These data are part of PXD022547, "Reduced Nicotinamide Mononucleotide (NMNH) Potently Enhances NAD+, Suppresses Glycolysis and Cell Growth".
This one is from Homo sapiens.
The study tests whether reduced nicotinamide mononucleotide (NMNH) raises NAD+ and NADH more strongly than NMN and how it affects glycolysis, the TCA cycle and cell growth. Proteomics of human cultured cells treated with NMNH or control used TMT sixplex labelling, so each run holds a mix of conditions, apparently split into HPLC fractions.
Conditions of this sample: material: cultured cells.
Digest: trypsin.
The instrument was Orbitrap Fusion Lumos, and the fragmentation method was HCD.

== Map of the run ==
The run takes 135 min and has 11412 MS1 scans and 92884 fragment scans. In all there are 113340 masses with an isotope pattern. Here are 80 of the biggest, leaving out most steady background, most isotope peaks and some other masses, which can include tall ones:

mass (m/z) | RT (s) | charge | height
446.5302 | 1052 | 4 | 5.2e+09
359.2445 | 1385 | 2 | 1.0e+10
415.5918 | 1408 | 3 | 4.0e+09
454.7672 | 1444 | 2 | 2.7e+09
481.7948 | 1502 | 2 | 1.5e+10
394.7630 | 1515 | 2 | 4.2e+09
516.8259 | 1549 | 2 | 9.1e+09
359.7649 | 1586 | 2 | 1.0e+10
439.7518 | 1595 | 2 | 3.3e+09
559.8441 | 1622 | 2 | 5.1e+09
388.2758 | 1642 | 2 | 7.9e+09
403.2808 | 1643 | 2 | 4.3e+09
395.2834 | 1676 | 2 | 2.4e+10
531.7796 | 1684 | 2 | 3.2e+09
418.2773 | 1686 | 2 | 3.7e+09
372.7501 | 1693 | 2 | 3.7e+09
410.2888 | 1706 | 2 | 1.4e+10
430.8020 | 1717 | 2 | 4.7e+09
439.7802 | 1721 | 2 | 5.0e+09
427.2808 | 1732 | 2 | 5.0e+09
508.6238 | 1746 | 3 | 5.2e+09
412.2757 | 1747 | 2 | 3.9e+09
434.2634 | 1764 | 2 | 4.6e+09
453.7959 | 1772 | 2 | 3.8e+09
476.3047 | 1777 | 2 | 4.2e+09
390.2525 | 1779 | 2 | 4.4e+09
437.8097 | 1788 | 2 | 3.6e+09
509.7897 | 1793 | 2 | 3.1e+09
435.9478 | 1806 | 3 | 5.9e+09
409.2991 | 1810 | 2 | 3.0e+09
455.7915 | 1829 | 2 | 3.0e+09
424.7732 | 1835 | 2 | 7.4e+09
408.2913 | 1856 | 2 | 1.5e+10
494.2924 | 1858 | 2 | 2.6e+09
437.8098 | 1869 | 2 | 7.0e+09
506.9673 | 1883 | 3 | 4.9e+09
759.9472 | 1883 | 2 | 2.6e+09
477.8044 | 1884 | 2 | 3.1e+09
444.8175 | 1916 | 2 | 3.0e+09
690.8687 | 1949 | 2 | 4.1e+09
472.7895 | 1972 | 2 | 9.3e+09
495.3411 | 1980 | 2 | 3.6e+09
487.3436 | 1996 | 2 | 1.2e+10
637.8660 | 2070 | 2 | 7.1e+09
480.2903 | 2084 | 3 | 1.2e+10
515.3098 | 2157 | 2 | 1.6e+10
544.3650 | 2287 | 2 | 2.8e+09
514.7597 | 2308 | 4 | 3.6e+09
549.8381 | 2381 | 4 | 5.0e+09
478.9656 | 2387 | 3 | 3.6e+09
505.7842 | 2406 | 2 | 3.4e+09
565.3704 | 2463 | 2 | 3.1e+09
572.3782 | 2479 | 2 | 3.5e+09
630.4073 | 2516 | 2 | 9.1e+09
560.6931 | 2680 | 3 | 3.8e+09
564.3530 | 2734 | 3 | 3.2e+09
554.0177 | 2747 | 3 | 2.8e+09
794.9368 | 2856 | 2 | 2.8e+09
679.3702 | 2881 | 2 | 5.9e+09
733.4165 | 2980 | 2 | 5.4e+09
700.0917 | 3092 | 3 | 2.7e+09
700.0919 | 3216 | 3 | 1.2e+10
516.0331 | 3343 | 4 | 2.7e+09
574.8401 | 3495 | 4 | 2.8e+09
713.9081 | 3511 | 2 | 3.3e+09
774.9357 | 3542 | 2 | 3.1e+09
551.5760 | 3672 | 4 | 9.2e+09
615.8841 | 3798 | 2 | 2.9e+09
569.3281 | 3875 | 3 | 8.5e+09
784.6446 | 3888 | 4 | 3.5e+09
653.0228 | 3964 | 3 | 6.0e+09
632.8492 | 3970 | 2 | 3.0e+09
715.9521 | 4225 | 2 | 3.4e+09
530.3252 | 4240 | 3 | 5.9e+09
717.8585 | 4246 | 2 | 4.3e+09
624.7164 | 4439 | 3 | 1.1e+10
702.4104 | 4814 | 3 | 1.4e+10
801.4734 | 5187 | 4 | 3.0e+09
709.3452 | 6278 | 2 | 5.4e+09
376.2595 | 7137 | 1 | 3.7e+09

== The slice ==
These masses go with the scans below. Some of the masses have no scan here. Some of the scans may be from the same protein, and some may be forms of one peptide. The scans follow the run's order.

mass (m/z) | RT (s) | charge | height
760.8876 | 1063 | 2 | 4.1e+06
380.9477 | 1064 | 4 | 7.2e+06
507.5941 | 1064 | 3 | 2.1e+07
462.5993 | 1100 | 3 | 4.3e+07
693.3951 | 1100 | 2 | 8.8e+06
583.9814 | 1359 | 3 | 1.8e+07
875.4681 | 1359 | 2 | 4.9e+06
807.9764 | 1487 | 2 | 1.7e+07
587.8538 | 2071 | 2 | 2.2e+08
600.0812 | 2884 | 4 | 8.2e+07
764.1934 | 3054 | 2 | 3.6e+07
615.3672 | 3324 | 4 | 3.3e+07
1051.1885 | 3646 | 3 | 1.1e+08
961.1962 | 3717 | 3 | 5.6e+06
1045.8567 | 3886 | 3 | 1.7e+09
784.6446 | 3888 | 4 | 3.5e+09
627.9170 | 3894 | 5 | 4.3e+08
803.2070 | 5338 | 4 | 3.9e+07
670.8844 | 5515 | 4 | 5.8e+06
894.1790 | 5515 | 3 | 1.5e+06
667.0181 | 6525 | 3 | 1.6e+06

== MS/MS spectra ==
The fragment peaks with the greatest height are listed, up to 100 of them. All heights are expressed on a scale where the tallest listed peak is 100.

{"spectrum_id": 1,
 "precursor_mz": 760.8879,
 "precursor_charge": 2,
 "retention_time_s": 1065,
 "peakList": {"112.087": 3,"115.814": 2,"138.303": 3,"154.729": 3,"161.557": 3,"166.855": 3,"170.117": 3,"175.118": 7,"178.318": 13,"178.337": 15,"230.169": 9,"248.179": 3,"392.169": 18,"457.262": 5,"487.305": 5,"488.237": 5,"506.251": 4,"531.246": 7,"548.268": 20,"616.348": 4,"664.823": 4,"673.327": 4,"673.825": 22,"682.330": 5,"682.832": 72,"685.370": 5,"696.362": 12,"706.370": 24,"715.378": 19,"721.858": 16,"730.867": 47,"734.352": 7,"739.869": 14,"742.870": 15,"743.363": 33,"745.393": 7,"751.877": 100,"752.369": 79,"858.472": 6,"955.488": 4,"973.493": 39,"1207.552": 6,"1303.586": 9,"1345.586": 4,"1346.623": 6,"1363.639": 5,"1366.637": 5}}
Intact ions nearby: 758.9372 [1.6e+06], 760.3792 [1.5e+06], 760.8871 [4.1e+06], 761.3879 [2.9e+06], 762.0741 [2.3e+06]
Plausible peptides: {"EK(+229.16)EELDRGC(+57.02)R": "99%"}
From: Hsp90 co-chaperone Cdc37 (CDC37, Q16543)
Ion assignments: {"175.118": "y1 +R", "392.169": "y3 +GC(+57.02)", "548.268": "y4 +R", "696.362": "y9^2+", "487.305": "b2 +EK(+229.16)", "616.348": "b3 +E", "745.393": "b4 +E", "858.472": "b5 +L", "973.493": "b6 +D", "673.825": "b9^2+ +RGC(+57.02)", "531.246": "y4-NH3", "955.488": "b6-H2O", "664.823": "b9-H2O^2+", "751.877": "p-H2O^2+", "752.369": "p-NH3^2+", "112.087": "R-NH3 immonium", "230.169": "cleaved tag"}

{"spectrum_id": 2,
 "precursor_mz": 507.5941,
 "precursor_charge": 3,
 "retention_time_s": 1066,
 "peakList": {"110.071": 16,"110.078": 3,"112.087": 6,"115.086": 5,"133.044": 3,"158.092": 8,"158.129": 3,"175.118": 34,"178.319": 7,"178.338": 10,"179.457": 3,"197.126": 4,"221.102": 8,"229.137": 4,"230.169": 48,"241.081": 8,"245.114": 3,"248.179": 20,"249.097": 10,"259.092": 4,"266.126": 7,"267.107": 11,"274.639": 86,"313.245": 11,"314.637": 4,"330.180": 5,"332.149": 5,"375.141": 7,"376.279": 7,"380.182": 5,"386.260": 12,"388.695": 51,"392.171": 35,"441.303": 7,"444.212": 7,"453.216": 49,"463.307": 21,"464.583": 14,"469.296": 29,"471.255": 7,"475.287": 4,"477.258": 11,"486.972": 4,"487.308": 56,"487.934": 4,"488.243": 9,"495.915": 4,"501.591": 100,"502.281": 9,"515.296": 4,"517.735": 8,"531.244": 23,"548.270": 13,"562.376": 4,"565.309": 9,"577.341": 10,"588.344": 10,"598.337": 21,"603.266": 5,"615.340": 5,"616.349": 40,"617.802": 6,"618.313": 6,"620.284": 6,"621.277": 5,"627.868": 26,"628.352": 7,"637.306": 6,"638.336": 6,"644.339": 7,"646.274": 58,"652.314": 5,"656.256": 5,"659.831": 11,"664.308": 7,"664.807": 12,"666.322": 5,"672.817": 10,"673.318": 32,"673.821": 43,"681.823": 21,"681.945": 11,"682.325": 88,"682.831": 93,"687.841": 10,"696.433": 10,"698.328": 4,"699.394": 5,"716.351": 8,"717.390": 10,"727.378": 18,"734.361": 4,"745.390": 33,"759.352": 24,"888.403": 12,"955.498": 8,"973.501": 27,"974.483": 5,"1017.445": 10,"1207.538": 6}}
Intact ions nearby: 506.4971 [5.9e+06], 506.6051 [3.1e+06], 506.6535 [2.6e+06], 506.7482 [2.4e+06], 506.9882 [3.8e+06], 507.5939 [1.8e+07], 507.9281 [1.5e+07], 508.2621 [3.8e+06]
The same neutral mass as scan 1, in a different charge state and at about the same time. Recurring here: scan 1's b2, b3, b4, b6, y1, y3 and y4.
Plausible peptides: {"EK(+229.16)EELDRGC(+57.02)R": "99%"}
From: Hsp90 co-chaperone Cdc37 (CDC37, Q16543)
Ion assignments: {"175.118": "y1 +R", "392.171": "y3 +GC(+57.02)", "548.270": "y4 +R", "274.639": "y4^2+", "332.149": "y5^2+ +D", "388.695": "y6^2+ +L", "453.216": "y7^2+ +E", "517.735": "y8^2+ +E", "487.308": "b2 +EK(+229.16)", "616.349": "b3 +E", "745.390": "b4 +E", "973.501": "b6 +LD", "565.309": "b7^2+ +R", "158.092": "y1-NH3", "375.141": "y3-NH3", "531.244": "y4-NH3", "266.126": "y4-NH3^2+", "646.274": "y5-NH3", "759.352": "y6-NH3", "380.182": "y6-NH3^2+", "888.403": "y7-NH3", "444.212": "y7-H2O^2+", "1017.445": "y8-NH3", "469.296": "b2-H2O", "598.337": "b3-H2O", "727.378": "b4-H2O", "955.498": "b6-H2O", "501.591": "p-H2O^3+", "241.081": "internal EE-H2O", "259.092": "internal EE", "112.087": "R-NH3 immonium", "133.044": "C(cam) immonium", "230.169": "cleaved tag"}

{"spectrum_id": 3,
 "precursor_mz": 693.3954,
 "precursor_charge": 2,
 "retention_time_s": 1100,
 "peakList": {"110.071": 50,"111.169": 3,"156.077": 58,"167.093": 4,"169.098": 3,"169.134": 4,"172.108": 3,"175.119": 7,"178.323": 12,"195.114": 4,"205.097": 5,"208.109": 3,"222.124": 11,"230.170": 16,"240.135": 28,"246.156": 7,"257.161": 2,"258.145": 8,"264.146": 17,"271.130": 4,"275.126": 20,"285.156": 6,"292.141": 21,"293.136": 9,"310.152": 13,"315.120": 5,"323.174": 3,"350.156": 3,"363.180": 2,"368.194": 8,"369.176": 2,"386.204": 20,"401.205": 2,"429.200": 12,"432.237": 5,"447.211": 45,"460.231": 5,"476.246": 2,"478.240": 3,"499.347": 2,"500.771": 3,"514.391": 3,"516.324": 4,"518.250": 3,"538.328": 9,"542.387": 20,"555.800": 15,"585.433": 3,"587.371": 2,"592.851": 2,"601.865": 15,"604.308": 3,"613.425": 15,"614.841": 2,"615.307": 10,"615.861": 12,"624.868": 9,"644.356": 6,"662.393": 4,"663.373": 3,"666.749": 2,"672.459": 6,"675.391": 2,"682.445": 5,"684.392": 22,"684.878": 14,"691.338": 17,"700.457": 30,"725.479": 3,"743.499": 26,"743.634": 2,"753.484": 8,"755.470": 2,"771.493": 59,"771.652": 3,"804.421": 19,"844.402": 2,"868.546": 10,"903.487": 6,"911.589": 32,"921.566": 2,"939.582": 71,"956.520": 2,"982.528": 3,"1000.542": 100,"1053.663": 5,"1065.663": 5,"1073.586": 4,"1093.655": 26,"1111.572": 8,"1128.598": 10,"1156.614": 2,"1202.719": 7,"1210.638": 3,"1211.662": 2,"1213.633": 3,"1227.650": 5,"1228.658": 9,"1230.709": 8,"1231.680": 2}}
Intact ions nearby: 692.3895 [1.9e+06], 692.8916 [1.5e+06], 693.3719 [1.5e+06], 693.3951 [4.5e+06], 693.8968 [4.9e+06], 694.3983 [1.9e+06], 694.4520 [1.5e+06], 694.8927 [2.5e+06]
Plausible peptides: {"ALK(+229.16)ASAPAPGHH": "99%"}
From: ATP synthase F(0) complex subunit j, mitochondrial (ATP5MJ, P56378)
Ion assignments: {"156.077": "y1 +H", "293.136": "y2 +H", "350.156": "y3 +G", "447.211": "y4 +P", "518.250": "y5 +A", "844.402": "y9", "542.387": "b3 +ALK(+229.16)", "613.425": "b4 +A", "700.457": "b5 +S", "771.493": "b6 +A", "868.546": "b7 +P", "939.582": "b8 +A", "1093.655": "b10 +PG", "1230.709": "b11 +H", "615.861": "b11^2+", "275.126": "y2-H2O", "429.200": "y4-H2O", "682.445": "b5-H2O", "753.484": "b6-H2O", "921.566": "b8-H2O", "538.328": "b10-H2O^2+", "514.391": "a3", "585.433": "a4", "672.459": "a5", "743.499": "a6", "911.589": "a8", "1065.663": "a10", "1202.719": "a11", "684.392": "p-H2O^2+", "684.878": "p-NH3^2+", "169.098": "internal AP", "240.135": "internal APA", "292.141": "internal PGH", "323.174": "internal PAPG", "363.180": "internal APGH", "460.231": "internal PAPGH", "587.371": "internal K(+229.16)ASA", "110.071": "H immonium", "230.170": "cleaved tag"}

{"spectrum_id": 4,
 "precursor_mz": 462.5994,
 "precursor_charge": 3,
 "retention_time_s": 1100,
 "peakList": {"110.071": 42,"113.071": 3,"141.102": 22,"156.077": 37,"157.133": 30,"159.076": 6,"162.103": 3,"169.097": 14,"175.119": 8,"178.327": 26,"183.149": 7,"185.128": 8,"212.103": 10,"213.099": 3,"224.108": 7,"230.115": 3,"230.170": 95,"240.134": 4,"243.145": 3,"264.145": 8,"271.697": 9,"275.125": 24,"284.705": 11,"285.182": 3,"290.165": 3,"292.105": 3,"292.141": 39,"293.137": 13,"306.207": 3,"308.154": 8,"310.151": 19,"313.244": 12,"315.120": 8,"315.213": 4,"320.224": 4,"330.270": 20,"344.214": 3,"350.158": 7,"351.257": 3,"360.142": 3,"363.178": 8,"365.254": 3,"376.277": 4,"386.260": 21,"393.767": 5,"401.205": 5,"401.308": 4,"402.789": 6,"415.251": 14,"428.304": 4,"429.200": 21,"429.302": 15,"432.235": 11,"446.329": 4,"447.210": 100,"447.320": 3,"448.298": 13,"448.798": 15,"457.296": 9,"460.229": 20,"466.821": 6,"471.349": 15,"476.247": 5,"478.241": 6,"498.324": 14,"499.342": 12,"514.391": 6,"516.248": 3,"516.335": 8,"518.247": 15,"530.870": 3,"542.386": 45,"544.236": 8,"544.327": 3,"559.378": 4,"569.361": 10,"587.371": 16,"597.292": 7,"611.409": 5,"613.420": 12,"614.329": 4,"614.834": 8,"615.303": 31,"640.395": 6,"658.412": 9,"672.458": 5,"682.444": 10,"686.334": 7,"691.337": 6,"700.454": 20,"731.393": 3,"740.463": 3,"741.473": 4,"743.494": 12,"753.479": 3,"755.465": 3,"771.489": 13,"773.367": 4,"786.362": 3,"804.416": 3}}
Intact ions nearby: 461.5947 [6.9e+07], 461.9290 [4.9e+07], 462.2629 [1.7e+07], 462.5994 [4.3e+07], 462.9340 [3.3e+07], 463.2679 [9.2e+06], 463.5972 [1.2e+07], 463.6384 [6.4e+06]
The same neutral mass as scan 3, in a different charge state and at about the same time. Shared peaks include that scan's b4, b5, b6, y1, y2, y3, y4 and y5.
Plausible peptides: {"ALK(+229.16)ASAPAPGHH": "99%"}
From: ATP synthase F(0) complex subunit j, mitochondrial (ATP5MJ, P56378)
Ion assignments: {"156.077": "y1 +H", "293.137": "y2 +H", "350.158": "y3 +G", "447.210": "y4 +P", "224.108": "y4^2+", "518.247": "y5 +A", "615.303": "y6 +P", "308.154": "y6^2+", "686.334": "y7 +A", "773.367": "y8 +S", "185.128": "b2 +AL", "542.386": "b3 +K(+229.16)", "271.697": "b3^2+", "613.420": "b4 +A", "700.454": "b5 +S", "771.489": "b6 +A", "275.125": "y2-H2O", "429.200": "y4-H2O", "682.444": "b5-H2O", "753.479": "b6-H2O", "157.133": "a2", "514.391": "a3", "672.458": "a5", "743.494": "a6", "212.103": "internal ASA-H2O", "230.115": "internal ASA", "240.134": "internal APA", "292.141": "internal PGH", "363.178": "internal APGH", "460.229": "internal PAPGH", "498.324": "internal K(+229.16)AS-H2O", "516.335": "internal K(+229.16)AS", "587.371": "internal K(+229.16)ASA", "110.071": "H immonium", "230.170": "cleaved tag"}

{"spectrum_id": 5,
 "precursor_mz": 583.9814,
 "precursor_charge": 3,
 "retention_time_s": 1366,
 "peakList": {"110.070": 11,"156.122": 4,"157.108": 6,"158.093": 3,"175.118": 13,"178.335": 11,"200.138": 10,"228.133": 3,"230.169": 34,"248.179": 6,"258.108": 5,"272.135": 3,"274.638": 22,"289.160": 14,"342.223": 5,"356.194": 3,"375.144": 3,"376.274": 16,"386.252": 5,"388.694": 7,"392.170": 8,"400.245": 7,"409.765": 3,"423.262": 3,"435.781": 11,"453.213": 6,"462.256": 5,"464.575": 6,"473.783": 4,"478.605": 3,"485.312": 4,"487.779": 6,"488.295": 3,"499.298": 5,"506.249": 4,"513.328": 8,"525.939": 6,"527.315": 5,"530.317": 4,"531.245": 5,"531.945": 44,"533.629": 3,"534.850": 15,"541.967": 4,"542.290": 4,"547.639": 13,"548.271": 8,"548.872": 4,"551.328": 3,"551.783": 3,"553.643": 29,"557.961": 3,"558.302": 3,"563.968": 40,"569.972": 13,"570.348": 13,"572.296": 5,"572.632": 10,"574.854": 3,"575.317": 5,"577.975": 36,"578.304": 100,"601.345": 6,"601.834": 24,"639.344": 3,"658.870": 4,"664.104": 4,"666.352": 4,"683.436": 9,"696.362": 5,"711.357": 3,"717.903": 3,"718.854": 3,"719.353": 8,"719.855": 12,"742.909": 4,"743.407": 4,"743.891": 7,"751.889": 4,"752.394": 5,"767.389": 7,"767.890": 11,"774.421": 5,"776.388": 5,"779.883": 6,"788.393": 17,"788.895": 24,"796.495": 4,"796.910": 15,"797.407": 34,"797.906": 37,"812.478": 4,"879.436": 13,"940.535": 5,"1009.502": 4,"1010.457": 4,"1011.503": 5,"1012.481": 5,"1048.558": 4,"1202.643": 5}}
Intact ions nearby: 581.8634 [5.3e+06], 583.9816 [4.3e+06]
Against scan 1, the neutral mass is about 229.16 Da heavier. Shared peaks include that scan's y1, y3, y4 and y9^2+.
Plausible peptides: {"(+229.16)-EK(+229.16)EELDRGC(+57.02)R": "99%"}
From: Hsp90 co-chaperone Cdc37 (CDC37, Q16543)
Ion assignments: {"175.118": "y1 +R", "392.170": "y3 +GC(+57.02)", "548.271": "y4 +R", "274.638": "y4^2+", "776.388": "y6 +LD", "388.694": "y6^2+", "453.213": "y7^2+ +E", "696.362": "y9^2+ +K(+229.16)E", "464.575": "y9^3+", "423.262": "b3^2+ +(+229.16)-EK(+229.16)E", "487.779": "b4^2+ +E", "601.834": "b6^2+ +LD", "157.108": "y1-H2O", "158.093": "y1-NH3", "375.144": "y3-NH3", "531.245": "y4-NH3", "577.975": "p-H2O^3+", "578.304": "p-NH3^3+", "230.169": "cleaved tag"}

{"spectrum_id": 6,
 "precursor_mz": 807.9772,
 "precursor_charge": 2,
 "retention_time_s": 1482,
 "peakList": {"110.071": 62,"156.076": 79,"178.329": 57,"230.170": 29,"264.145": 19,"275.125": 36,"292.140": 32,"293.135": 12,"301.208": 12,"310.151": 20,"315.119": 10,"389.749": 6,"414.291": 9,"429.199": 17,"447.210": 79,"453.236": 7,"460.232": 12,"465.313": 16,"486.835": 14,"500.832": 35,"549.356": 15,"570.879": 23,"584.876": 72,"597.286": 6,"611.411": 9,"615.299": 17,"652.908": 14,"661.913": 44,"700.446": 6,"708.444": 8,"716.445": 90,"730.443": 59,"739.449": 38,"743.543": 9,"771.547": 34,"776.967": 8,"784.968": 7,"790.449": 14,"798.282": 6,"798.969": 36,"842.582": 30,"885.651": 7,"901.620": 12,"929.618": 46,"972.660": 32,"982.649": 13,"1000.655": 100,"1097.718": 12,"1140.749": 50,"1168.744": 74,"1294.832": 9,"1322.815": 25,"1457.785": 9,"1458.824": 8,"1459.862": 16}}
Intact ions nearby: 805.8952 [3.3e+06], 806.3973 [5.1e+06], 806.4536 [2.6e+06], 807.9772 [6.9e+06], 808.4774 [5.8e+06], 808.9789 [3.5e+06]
Against scan 4, this peptide measures about 229.16 Da heavier. Shared peaks include scan 4's y1, y2, y4 and y6. Moved by the same mass: that scan's b2 to 414.291, b3 to 771.547, b4 to 842.582, b5 to 929.618, b6 to 1000.655.
Plausible peptides: {"(+229.16)-ALK(+229.16)ASAPAPGHH": "99%"}
From: ATP synthase F(0) complex subunit j, mitochondrial (ATP5MJ, P56378)
Ion assignments: {"156.076": "y1 +H", "293.135": "y2 +H", "447.210": "y4 +PG", "615.299": "y6 +PA", "301.208": "b1 +(+229.16)-A", "414.291": "b2 +L", "771.547": "b3 +K(+229.16)", "842.582": "b4 +A", "929.618": "b5 +S", "1000.655": "b6 +A", "500.832": "b6^2+", "549.356": "b7^2+ +P", "1168.744": "b8 +A", "584.876": "b8^2+", "1322.815": "b10 +PG", "661.913": "b10^2+", "730.443": "b11^2+ +H", "275.125": "y2-H2O", "429.199": "y4-H2O", "982.649": "b6-H2O", "652.908": "b10-H2O^2+", "901.620": "a5", "972.660": "a6", "1140.749": "a8", "1294.832": "a10", "798.969": "p-H2O^2+", "292.140": "internal PGH", "460.232": "internal PAPGH", "110.071": "H immonium", "230.170": "cleaved tag"}

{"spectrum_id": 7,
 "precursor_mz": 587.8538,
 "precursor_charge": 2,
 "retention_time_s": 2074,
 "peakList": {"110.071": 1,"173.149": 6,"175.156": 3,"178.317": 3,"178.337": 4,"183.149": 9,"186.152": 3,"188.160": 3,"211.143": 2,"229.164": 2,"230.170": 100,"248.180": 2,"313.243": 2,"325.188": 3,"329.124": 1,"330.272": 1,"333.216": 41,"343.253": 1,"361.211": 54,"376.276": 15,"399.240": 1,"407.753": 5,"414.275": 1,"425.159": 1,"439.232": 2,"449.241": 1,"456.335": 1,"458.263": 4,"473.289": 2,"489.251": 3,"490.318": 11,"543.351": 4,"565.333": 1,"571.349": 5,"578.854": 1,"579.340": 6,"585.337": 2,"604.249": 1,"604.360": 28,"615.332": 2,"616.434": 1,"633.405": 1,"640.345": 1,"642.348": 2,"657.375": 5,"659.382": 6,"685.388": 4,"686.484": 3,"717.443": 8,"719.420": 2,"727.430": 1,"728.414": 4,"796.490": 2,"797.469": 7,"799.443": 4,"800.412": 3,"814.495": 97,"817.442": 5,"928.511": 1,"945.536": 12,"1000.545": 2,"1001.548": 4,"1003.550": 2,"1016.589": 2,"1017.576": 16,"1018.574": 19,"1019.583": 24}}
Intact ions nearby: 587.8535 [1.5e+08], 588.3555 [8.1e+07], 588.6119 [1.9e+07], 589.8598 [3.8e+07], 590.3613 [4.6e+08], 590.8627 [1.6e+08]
Plausible peptides: unknown

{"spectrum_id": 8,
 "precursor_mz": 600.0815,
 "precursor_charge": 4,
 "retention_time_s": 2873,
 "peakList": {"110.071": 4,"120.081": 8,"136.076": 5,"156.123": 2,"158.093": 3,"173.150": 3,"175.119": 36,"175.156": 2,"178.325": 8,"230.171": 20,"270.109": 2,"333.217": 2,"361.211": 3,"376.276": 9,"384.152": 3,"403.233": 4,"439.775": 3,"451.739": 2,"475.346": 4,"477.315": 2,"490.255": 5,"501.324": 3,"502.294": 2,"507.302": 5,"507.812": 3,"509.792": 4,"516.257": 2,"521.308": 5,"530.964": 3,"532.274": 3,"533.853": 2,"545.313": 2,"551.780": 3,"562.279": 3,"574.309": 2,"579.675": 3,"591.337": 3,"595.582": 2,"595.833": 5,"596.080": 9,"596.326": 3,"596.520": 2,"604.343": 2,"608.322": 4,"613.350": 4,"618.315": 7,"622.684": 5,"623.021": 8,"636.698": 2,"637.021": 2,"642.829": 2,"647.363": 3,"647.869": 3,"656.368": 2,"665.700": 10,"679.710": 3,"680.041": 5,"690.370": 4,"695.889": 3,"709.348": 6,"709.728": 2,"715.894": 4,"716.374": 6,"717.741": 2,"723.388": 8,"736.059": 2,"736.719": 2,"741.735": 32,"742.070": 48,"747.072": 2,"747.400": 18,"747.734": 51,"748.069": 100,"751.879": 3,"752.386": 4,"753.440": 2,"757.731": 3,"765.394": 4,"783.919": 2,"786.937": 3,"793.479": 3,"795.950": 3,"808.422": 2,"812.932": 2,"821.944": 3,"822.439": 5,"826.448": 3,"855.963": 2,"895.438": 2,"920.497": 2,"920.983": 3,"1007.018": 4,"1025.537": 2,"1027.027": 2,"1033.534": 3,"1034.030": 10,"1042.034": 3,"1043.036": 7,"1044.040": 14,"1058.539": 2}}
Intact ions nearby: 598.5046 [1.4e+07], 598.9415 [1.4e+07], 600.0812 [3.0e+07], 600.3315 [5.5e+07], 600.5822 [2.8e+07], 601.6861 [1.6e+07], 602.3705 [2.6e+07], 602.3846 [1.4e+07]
Plausible peptides: {"(+229.16)-MEQFQK(+229.16)EK(+229.16)EELDR": "99%"}
From: Hsp90 co-chaperone Cdc37 (CDC37, Q16543)
Ion assignments: {"175.119": "y1 +R", "403.233": "y3 +LD", "532.274": "y4 +E", "509.792": "y6^2+ +K(+229.16)E", "574.309": "y7^2+ +E", "502.294": "y8^3+ +K(+229.16)", "636.698": "y11^3+ +QFQ", "679.710": "y12^3+ +E", "361.211": "b1 +(+229.16)-M", "490.255": "b2 +E", "618.315": "b3 +Q", "765.394": "b4 +F", "690.370": "b7^2+ +QK(+229.16)E", "579.675": "b8^3+ +K(+229.16)", "622.684": "b9^3+ +E", "665.700": "b10^3+ +E", "741.735": "b12^3+ +LD", "158.093": "y1-NH3", "333.217": "a1", "595.582": "p-H2O^4+", "595.833": "p-NH3^4+", "120.081": "F immonium", "230.171": "cleaved tag", "596.080": "p-NH3^4+ isotope", "596.326": "p-NH3^4+ 2nd isotope", "623.021": "b9^3+ isotope", "680.041": "y12^3+ isotope", "742.070": "b12^3+ isotope"}

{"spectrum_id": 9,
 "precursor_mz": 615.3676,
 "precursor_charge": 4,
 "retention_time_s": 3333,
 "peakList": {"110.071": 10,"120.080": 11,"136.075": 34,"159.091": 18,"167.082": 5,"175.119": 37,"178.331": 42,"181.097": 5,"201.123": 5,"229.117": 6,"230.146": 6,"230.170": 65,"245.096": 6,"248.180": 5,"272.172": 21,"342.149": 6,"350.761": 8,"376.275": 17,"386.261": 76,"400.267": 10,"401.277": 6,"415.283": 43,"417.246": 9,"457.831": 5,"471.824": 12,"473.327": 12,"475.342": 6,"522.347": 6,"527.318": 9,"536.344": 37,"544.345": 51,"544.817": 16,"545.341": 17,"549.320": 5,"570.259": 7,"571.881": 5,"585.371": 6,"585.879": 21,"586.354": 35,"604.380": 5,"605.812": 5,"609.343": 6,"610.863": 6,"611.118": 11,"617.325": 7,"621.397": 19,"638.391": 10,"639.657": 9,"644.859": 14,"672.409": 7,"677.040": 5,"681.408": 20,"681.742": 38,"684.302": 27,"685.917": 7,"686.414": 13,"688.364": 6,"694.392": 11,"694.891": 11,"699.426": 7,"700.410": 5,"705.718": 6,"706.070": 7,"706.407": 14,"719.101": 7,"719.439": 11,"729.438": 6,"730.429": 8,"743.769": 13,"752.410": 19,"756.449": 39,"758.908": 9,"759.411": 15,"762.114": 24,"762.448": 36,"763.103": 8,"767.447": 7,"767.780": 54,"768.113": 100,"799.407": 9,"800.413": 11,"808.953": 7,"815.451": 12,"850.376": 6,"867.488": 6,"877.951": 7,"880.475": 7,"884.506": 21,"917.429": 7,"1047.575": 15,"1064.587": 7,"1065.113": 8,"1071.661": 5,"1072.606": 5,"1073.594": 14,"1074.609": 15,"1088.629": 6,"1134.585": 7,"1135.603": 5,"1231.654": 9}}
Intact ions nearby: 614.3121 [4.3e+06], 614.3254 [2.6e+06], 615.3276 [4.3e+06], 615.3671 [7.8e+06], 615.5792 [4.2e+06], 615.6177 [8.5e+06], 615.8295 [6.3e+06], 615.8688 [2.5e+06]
Plausible peptides: {"(+229.16)-LK(+229.16)ELEVAEGGK(+229.16)AELER": "99%"}
From: Hsp90 co-chaperone Cdc37 (CDC37, Q16543)
Ion assignments: {"175.119": "y1 +R", "417.246": "y3 +LE", "617.325": "y5 +AE", "1088.629": "y8 +GGK(+229.16)", "544.817": "y8^2+", "609.343": "y9^2+ +E", "644.859": "y10^2+ +A", "694.392": "y11^2+ +V", "758.908": "y12^2+ +E", "815.451": "y13^2+ +L", "706.070": "y15^3+ +K(+229.16)E", "350.761": "b2^2+ +(+229.16)-LK(+229.16)", "415.283": "b3^2+ +E", "471.824": "b4^2+ +L", "536.344": "b5^2+ +E", "585.879": "b6^2+ +V", "621.397": "b7^2+ +A", "685.917": "b8^2+ +E", "638.391": "b12^3+", "681.408": "b13^3+ +E", "719.101": "b14^3+ +L", "762.114": "b15^3+ +E", "610.863": "p-H2O^4+", "611.118": "p-NH3^4+", "729.438": "internal K(+229.16)ELE", "230.170": "cleaved tag", "681.742": "b13^3+ isotope", "694.891": "y11^2+ isotope", "706.407": "y15^3+ isotope", "719.439": "b14^3+ isotope", "759.411": "y12^2+ isotope", "762.448": "b15^3+ isotope"}

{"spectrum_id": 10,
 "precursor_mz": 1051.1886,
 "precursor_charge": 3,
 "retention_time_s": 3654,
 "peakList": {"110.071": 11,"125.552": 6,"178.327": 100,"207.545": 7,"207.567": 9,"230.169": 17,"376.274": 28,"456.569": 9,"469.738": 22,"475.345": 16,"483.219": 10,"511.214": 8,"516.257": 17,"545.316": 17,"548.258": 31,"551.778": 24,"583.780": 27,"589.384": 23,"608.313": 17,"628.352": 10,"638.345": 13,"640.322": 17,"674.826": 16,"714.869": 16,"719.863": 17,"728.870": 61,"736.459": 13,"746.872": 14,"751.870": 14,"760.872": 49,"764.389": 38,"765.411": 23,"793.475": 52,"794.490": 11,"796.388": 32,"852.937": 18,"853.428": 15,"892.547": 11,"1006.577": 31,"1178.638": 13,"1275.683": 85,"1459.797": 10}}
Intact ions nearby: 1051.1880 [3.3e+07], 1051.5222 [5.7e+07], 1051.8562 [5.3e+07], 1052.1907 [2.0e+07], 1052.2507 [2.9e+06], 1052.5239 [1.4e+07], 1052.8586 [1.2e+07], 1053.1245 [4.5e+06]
Plausible peptides: {"(+229.16)-LM(+15.99)YEHNLQRTAC(+57.02)NMTYGSFGGVK(+229.16)": "35%", "(+229.16)-LMYEHNLQRTAC(+57.02)NM(+15.99)TYGSFGGVK(+229.16)": "25%"}
From: Protein PTHB1 (BBS9, Q3SYG4), if the peptide is right
Ion assignments (first sequence): {"376.274": "y1 +K(+229.16)", "475.345": "y2 +V", "589.384": "y4 +GG", "736.459": "y5 +F", "1275.683": "y10", "638.345": "y10^2+", "764.389": "b4-H2O", "110.071": "H immonium", "230.169": "cleaved tag"}

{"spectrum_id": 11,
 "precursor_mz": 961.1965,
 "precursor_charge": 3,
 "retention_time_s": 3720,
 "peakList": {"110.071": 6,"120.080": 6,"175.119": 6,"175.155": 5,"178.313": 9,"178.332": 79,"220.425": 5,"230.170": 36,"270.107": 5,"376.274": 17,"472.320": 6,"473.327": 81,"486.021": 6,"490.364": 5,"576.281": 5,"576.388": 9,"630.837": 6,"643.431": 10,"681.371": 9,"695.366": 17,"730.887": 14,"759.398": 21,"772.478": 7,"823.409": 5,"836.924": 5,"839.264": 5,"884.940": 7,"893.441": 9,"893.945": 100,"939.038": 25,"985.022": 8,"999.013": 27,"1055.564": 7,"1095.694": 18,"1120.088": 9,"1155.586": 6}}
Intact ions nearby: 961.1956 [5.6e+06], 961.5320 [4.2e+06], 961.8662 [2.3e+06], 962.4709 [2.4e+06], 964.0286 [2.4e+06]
Plausible peptides: {"(+229.16)-ASEAK(+229.16)EGEEAGPGDPLLEAVPK(+229.16)": "99%"}
From: Hsp90 co-chaperone Cdc37 (CDC37, Q16543)
Ion assignments: {"376.274": "y1 +K(+229.16)", "473.327": "y2 +P", "643.431": "y4 +AV", "772.478": "y5 +E", "1095.694": "y8 +PLL", "630.837": "b8^2+", "695.366": "b9^2+ +E", "730.887": "b10^2+ +A", "759.398": "b11^2+ +G", "893.945": "b14^2+ +PGD", "999.013": "b16^2+ +PL", "1055.564": "b17^2+ +L", "1120.088": "b18^2+ +E", "1155.586": "b19^2+ +A", "884.940": "b14-H2O^2+", "270.107": "internal PGD", "230.170": "cleaved tag"}

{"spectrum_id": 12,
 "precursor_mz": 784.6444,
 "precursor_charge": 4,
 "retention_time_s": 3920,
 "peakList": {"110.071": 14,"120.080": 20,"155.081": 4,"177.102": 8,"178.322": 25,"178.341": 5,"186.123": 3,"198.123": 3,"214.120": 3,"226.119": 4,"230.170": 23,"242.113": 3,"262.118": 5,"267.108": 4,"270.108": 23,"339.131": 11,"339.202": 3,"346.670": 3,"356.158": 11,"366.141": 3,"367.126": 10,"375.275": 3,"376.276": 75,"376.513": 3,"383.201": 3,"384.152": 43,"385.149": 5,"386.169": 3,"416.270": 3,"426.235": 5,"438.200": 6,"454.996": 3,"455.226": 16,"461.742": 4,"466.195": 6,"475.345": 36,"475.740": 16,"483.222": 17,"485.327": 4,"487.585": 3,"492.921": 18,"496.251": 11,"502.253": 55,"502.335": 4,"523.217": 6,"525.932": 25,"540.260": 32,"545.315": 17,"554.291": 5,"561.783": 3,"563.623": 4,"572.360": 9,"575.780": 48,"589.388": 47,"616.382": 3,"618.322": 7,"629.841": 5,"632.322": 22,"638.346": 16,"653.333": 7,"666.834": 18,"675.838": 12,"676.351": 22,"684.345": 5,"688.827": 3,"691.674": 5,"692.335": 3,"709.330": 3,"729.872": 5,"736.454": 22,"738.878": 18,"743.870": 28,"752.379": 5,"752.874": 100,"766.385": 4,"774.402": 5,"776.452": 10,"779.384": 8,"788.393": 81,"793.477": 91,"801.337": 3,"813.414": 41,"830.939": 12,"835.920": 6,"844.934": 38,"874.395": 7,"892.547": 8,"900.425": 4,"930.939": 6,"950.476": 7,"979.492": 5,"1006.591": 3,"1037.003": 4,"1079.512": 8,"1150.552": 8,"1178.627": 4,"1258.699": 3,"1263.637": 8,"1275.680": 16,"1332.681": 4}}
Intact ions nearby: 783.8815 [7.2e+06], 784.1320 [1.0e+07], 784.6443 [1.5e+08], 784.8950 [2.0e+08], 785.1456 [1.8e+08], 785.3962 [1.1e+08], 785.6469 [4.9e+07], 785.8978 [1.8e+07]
Plausible peptides: {"(+229.16)-LMYEHNLQRTAC(+57.02)NMTYGSFGGVK(+229.16)": "90%"}
From: Protein PTHB1 (BBS9, Q3SYG4)
Ion assignments: {"376.276": "y1 +K(+229.16)", "475.345": "y2 +V", "589.388": "y4 +GG", "736.454": "y5 +F", "1275.680": "y10", "638.346": "y10^2+", "766.385": "b4", "930.939": "b13^2+", "572.360": "y4-NH3", "110.071": "H immonium", "120.080": "F immonium", "230.170": "cleaved tag"}

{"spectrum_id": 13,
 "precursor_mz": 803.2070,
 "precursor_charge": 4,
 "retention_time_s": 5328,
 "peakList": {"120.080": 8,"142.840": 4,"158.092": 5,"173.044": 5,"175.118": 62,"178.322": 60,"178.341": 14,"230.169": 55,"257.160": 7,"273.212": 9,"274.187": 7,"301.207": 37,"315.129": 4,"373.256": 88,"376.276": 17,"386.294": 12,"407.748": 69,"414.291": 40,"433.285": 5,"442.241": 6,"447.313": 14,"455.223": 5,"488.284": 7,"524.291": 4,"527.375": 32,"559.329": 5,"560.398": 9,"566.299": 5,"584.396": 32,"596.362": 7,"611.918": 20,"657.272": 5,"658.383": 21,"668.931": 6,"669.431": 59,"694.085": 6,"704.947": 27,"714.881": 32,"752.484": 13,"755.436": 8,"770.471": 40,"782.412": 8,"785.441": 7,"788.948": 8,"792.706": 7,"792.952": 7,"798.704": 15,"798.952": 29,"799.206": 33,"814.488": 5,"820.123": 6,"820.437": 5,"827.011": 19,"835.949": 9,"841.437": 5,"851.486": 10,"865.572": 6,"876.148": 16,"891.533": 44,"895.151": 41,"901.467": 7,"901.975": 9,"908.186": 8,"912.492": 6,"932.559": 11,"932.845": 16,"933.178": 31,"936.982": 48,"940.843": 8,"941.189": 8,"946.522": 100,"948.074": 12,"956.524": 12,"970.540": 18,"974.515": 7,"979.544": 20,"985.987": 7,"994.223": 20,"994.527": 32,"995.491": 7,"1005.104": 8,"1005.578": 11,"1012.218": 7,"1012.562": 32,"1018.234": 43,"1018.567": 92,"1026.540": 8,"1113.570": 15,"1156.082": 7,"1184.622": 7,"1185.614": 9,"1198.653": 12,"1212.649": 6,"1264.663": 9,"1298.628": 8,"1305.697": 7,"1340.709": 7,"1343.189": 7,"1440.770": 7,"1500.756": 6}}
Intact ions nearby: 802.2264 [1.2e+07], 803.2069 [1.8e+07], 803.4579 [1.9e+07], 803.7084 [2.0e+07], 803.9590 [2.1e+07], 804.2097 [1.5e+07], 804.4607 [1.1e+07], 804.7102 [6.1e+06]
Plausible peptides: {"(+229.16)-ALLGPALK(+229.16)DAMLELNASNDRGIDVVR": "99%"}
From: Replication factor C subunit 2 (RFC2, P35250)
Ion assignments: {"175.118": "y1 +R", "274.187": "y2 +V", "373.256": "y3 +V", "488.284": "y4 +D", "658.383": "y6 +GI", "814.488": "y7 +R", "407.748": "y7^2+", "714.881": "y13^2+", "835.949": "y15^2+ +LE", "901.467": "y16^2+ +M", "936.982": "y17^2+ +A", "782.412": "y19^3+ +K(+229.16)D", "876.148": "y22^3+ +PAL", "895.151": "y23^3+ +G", "932.845": "y24^3+ +L", "970.540": "y25^3+ +L", "301.207": "b1 +(+229.16)-A", "414.291": "b2 +L", "527.375": "b3 +L", "584.396": "b4 +G", "752.484": "b6 +PA", "865.572": "b7 +L", "611.918": "b8^2+ +K(+229.16)", "669.431": "b9^2+ +D", "704.947": "b10^2+ +A", "770.471": "b11^2+ +M", "827.011": "b12^2+ +L", "891.533": "b13^2+ +E", "948.074": "b14^2+ +L", "1005.104": "b15^2+ +N", "851.486": "b20^3+", "908.186": "b22^3+ +GI", "946.522": "b23^3+ +D", "979.544": "b24^3+ +V", "1012.562": "b25^3+ +V", "158.092": "y1-NH3", "257.160": "y2-NH3", "912.492": "y8-NH3", "1026.540": "y9-NH3", "1113.570": "y10-NH3", "985.987": "y18-NH3^2+", "273.212": "a1", "386.294": "a2", "798.704": "p-H2O^4+", "798.952": "p-NH3^4+", "442.241": "internal DRGI", "230.169": "cleaved tag", "799.206": "p-NH3^4+ isotope", "901.975": "y16^2+ isotope", "933.178": "y24^3+ isotope"}

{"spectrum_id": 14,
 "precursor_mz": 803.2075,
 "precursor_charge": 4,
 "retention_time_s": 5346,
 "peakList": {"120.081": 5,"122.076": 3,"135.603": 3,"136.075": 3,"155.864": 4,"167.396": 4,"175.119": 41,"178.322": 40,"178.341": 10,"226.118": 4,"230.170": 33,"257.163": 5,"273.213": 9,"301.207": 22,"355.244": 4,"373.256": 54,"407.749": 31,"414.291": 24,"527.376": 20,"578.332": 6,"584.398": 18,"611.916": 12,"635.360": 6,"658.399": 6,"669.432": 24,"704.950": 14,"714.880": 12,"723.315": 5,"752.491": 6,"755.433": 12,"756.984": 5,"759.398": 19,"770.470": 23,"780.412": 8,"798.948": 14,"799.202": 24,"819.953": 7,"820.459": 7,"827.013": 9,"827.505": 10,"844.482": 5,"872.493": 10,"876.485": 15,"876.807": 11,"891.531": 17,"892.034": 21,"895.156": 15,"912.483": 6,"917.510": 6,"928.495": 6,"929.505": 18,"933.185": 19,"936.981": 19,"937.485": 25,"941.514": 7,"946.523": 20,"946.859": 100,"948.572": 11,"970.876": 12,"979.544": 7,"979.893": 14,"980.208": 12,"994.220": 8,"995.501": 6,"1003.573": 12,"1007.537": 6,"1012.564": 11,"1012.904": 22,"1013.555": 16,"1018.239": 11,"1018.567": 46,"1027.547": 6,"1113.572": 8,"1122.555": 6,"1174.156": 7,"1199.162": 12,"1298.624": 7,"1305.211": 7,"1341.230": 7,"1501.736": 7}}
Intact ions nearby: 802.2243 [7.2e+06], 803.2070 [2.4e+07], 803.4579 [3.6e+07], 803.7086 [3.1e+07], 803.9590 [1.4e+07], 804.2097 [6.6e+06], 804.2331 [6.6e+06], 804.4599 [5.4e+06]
Same precursor as scan 13 and at about the same time. The peaks in common include that scan's b24^3+, b25^3+, y1, y3, y7^2+, y13^2+, y17^2+ and y23^3+.
Plausible peptides: {"(+229.16)-ALLGPALK(+229.16)DAMLELNASNDRGIDVVR": "99%"}
From: Replication factor C subunit 2 (RFC2, P35250)
Ion assignments: {"175.119": "y1 +R", "373.256": "y3 +VV", "407.749": "y7^2+", "929.505": "y8 +D", "714.880": "y13^2+", "936.981": "y17^2+", "895.156": "y23^3+", "301.207": "b1 +(+229.16)-A", "414.291": "b2 +L", "527.376": "b3 +L", "584.398": "b4 +G", "752.491": "b6 +PA", "611.916": "b8^2+ +LK(+229.16)", "669.432": "b9^2+ +D", "704.950": "b10^2+ +A", "770.470": "b11^2+ +M", "827.013": "b12^2+ +L", "891.531": "b13^2+ +E", "1305.211": "b21^2+", "946.523": "b23^3+ +ID", "979.544": "b24^3+ +V", "1012.564": "b25^3+ +V", "257.163": "y2-NH3", "355.244": "y3-H2O", "912.483": "y8-NH3", "1113.572": "y10-NH3", "273.213": "a1", "798.948": "p-NH3^4+", "226.118": "internal GPA", "230.170": "cleaved tag", "799.202": "p-NH3^4+ isotope", "892.034": "b13^2+ isotope", "937.485": "y17^2+ isotope", "1012.904": "b25^3+ isotope"}

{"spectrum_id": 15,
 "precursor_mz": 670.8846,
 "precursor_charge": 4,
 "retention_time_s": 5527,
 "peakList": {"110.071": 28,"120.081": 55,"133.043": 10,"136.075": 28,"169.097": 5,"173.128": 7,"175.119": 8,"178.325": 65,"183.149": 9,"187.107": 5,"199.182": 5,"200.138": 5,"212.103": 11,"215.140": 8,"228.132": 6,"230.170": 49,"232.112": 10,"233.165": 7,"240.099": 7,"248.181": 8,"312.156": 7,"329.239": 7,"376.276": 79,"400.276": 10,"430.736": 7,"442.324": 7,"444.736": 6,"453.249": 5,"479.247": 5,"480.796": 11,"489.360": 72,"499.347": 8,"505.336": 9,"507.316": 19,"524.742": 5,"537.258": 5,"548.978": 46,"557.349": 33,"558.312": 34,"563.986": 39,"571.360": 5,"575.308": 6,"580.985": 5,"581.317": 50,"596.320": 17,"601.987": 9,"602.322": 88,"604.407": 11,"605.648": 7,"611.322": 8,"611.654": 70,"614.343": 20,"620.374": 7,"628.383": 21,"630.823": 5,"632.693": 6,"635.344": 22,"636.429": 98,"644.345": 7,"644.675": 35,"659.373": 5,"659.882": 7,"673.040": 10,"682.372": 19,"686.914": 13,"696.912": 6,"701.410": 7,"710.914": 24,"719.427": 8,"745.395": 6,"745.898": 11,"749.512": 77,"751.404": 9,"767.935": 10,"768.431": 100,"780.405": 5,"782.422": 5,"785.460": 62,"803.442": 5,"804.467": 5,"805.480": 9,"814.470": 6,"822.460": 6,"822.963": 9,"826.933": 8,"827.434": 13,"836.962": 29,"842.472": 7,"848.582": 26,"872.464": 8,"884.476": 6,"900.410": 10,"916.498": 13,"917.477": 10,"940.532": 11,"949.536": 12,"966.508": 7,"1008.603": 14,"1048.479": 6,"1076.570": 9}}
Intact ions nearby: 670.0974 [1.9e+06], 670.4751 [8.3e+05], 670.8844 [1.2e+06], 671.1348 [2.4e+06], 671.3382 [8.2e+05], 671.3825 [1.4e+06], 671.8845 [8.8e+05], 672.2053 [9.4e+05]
Plausible peptides: {"(+229.16)-VIDLDMFK(+229.16)DHC(+57.02)VLFLK(+229.16)": "99%"}
From: Prolyl endopeptidase-like (PREPL, Q4J6C6)
Ion assignments: {"376.276": "y1 +K(+229.16)", "489.360": "y2 +L", "636.429": "y3 +F", "749.512": "y4 +L", "848.582": "y5 +V", "1008.603": "y6 +C(+57.02)", "632.693": "y11^3+", "329.239": "b1 +(+229.16)-V", "442.324": "b2 +I", "557.349": "b3 +D", "785.460": "b5 +LD", "916.498": "b6 +M", "710.914": "b8^2+ +FK(+229.16)", "768.431": "b9^2+ +D", "836.962": "b10^2+ +H", "558.312": "b10^3+", "611.654": "b11^3+ +C(+57.02)", "966.508": "b12^2+ +V", "644.675": "b12^3+", "682.372": "b13^3+ +L", "505.336": "internal FK(+229.16)", "751.404": "internal DMFK(+229.16)", "110.071": "H immonium", "120.081": "F immonium", "133.043": "C(cam) immonium", "230.170": "cleaved tag"}

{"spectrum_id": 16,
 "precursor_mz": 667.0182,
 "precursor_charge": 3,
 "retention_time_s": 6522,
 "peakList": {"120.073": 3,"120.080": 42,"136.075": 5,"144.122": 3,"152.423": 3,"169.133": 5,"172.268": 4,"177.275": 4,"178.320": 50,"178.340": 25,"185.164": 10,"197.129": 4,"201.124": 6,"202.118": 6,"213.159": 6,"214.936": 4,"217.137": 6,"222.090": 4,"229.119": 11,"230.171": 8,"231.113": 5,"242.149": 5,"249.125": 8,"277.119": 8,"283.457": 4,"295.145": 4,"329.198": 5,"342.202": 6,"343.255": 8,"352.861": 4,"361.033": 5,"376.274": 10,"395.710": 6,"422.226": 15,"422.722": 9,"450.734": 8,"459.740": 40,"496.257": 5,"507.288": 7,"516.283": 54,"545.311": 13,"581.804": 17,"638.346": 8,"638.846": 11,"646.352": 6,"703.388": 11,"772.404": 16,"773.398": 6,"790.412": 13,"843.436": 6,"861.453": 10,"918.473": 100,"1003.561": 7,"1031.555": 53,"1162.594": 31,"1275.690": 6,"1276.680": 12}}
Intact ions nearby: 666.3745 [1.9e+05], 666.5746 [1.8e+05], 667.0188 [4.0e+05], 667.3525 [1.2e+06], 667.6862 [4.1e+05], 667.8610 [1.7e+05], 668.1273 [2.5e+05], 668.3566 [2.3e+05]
Plausible peptides: unassigned

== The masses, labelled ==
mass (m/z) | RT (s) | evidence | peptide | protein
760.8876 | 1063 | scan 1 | EK(+229.16)EELDRGC(+57.02)R | CDC37
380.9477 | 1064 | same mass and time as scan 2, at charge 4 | EK(+229.16)EELDRGC(+57.02)R | CDC37
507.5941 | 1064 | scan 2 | EK(+229.16)EELDRGC(+57.02)R | CDC37
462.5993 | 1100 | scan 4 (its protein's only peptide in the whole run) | ALK(+229.16)ASAPAPGHH | ATP5MJ (rests on one peptide)
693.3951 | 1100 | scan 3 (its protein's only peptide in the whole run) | ALK(+229.16)ASAPAPGHH | ATP5MJ (rests on one peptide)
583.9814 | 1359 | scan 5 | (+229.16)-EK(+229.16)EELDRGC(+57.02)R | CDC37
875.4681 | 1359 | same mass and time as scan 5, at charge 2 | (+229.16)-EK(+229.16)EELDRGC(+57.02)R | CDC37
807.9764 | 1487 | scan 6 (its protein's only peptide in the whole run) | (+229.16)-ALK(+229.16)ASAPAPGHH | ATP5MJ (rests on one peptide)
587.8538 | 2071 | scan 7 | no label | -
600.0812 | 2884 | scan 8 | (+229.16)-MEQFQK(+229.16)EK(+229.16)EELDR | CDC37
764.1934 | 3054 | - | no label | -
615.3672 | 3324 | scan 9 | (+229.16)-LK(+229.16)ELEVAEGGK(+229.16)AELER | CDC37
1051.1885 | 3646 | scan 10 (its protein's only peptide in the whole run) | (+229.16)-LM(+15.99)YEHNLQRTAC(+57.02)NMTYGSFGGVK(+229.16) (only a guess) | BBS9, if the peptide is right (rests on one peptide)
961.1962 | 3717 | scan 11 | (+229.16)-ASEAK(+229.16)EGEEAGPGDPLLEAVPK(+229.16) | CDC37
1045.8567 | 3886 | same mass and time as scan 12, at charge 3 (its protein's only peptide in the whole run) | (+229.16)-LMYEHNLQRTAC(+57.02)NMTYGSFGGVK(+229.16) | BBS9 (rests on one peptide)
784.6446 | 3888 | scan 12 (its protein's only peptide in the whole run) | (+229.16)-LMYEHNLQRTAC(+57.02)NMTYGSFGGVK(+229.16) | BBS9 (rests on one peptide)
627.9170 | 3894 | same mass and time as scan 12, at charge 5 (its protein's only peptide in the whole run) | (+229.16)-LMYEHNLQRTAC(+57.02)NMTYGSFGGVK(+229.16) | BBS9 (rests on one peptide)
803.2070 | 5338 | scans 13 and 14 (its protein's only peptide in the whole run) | (+229.16)-ALLGPALK(+229.16)DAMLELNASNDRGIDVVR | RFC2 (rests on one peptide)
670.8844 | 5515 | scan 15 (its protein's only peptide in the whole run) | (+229.16)-VIDLDMFK(+229.16)DHC(+57.02)VLFLK(+229.16) | PREPL (rests on one peptide)
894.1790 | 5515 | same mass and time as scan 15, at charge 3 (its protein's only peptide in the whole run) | (+229.16)-VIDLDMFK(+229.16)DHC(+57.02)VLFLK(+229.16) | PREPL (rests on one peptide)
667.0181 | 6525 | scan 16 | no label | -

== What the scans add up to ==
- Scans 1, 2, 5, 8, 9 and 11: 4 peptides of Hsp90 co-chaperone Cdc37 (CDC37, Q16543). These scans cover residues 40-55, 68-83 and 348-369 of its 378 residues.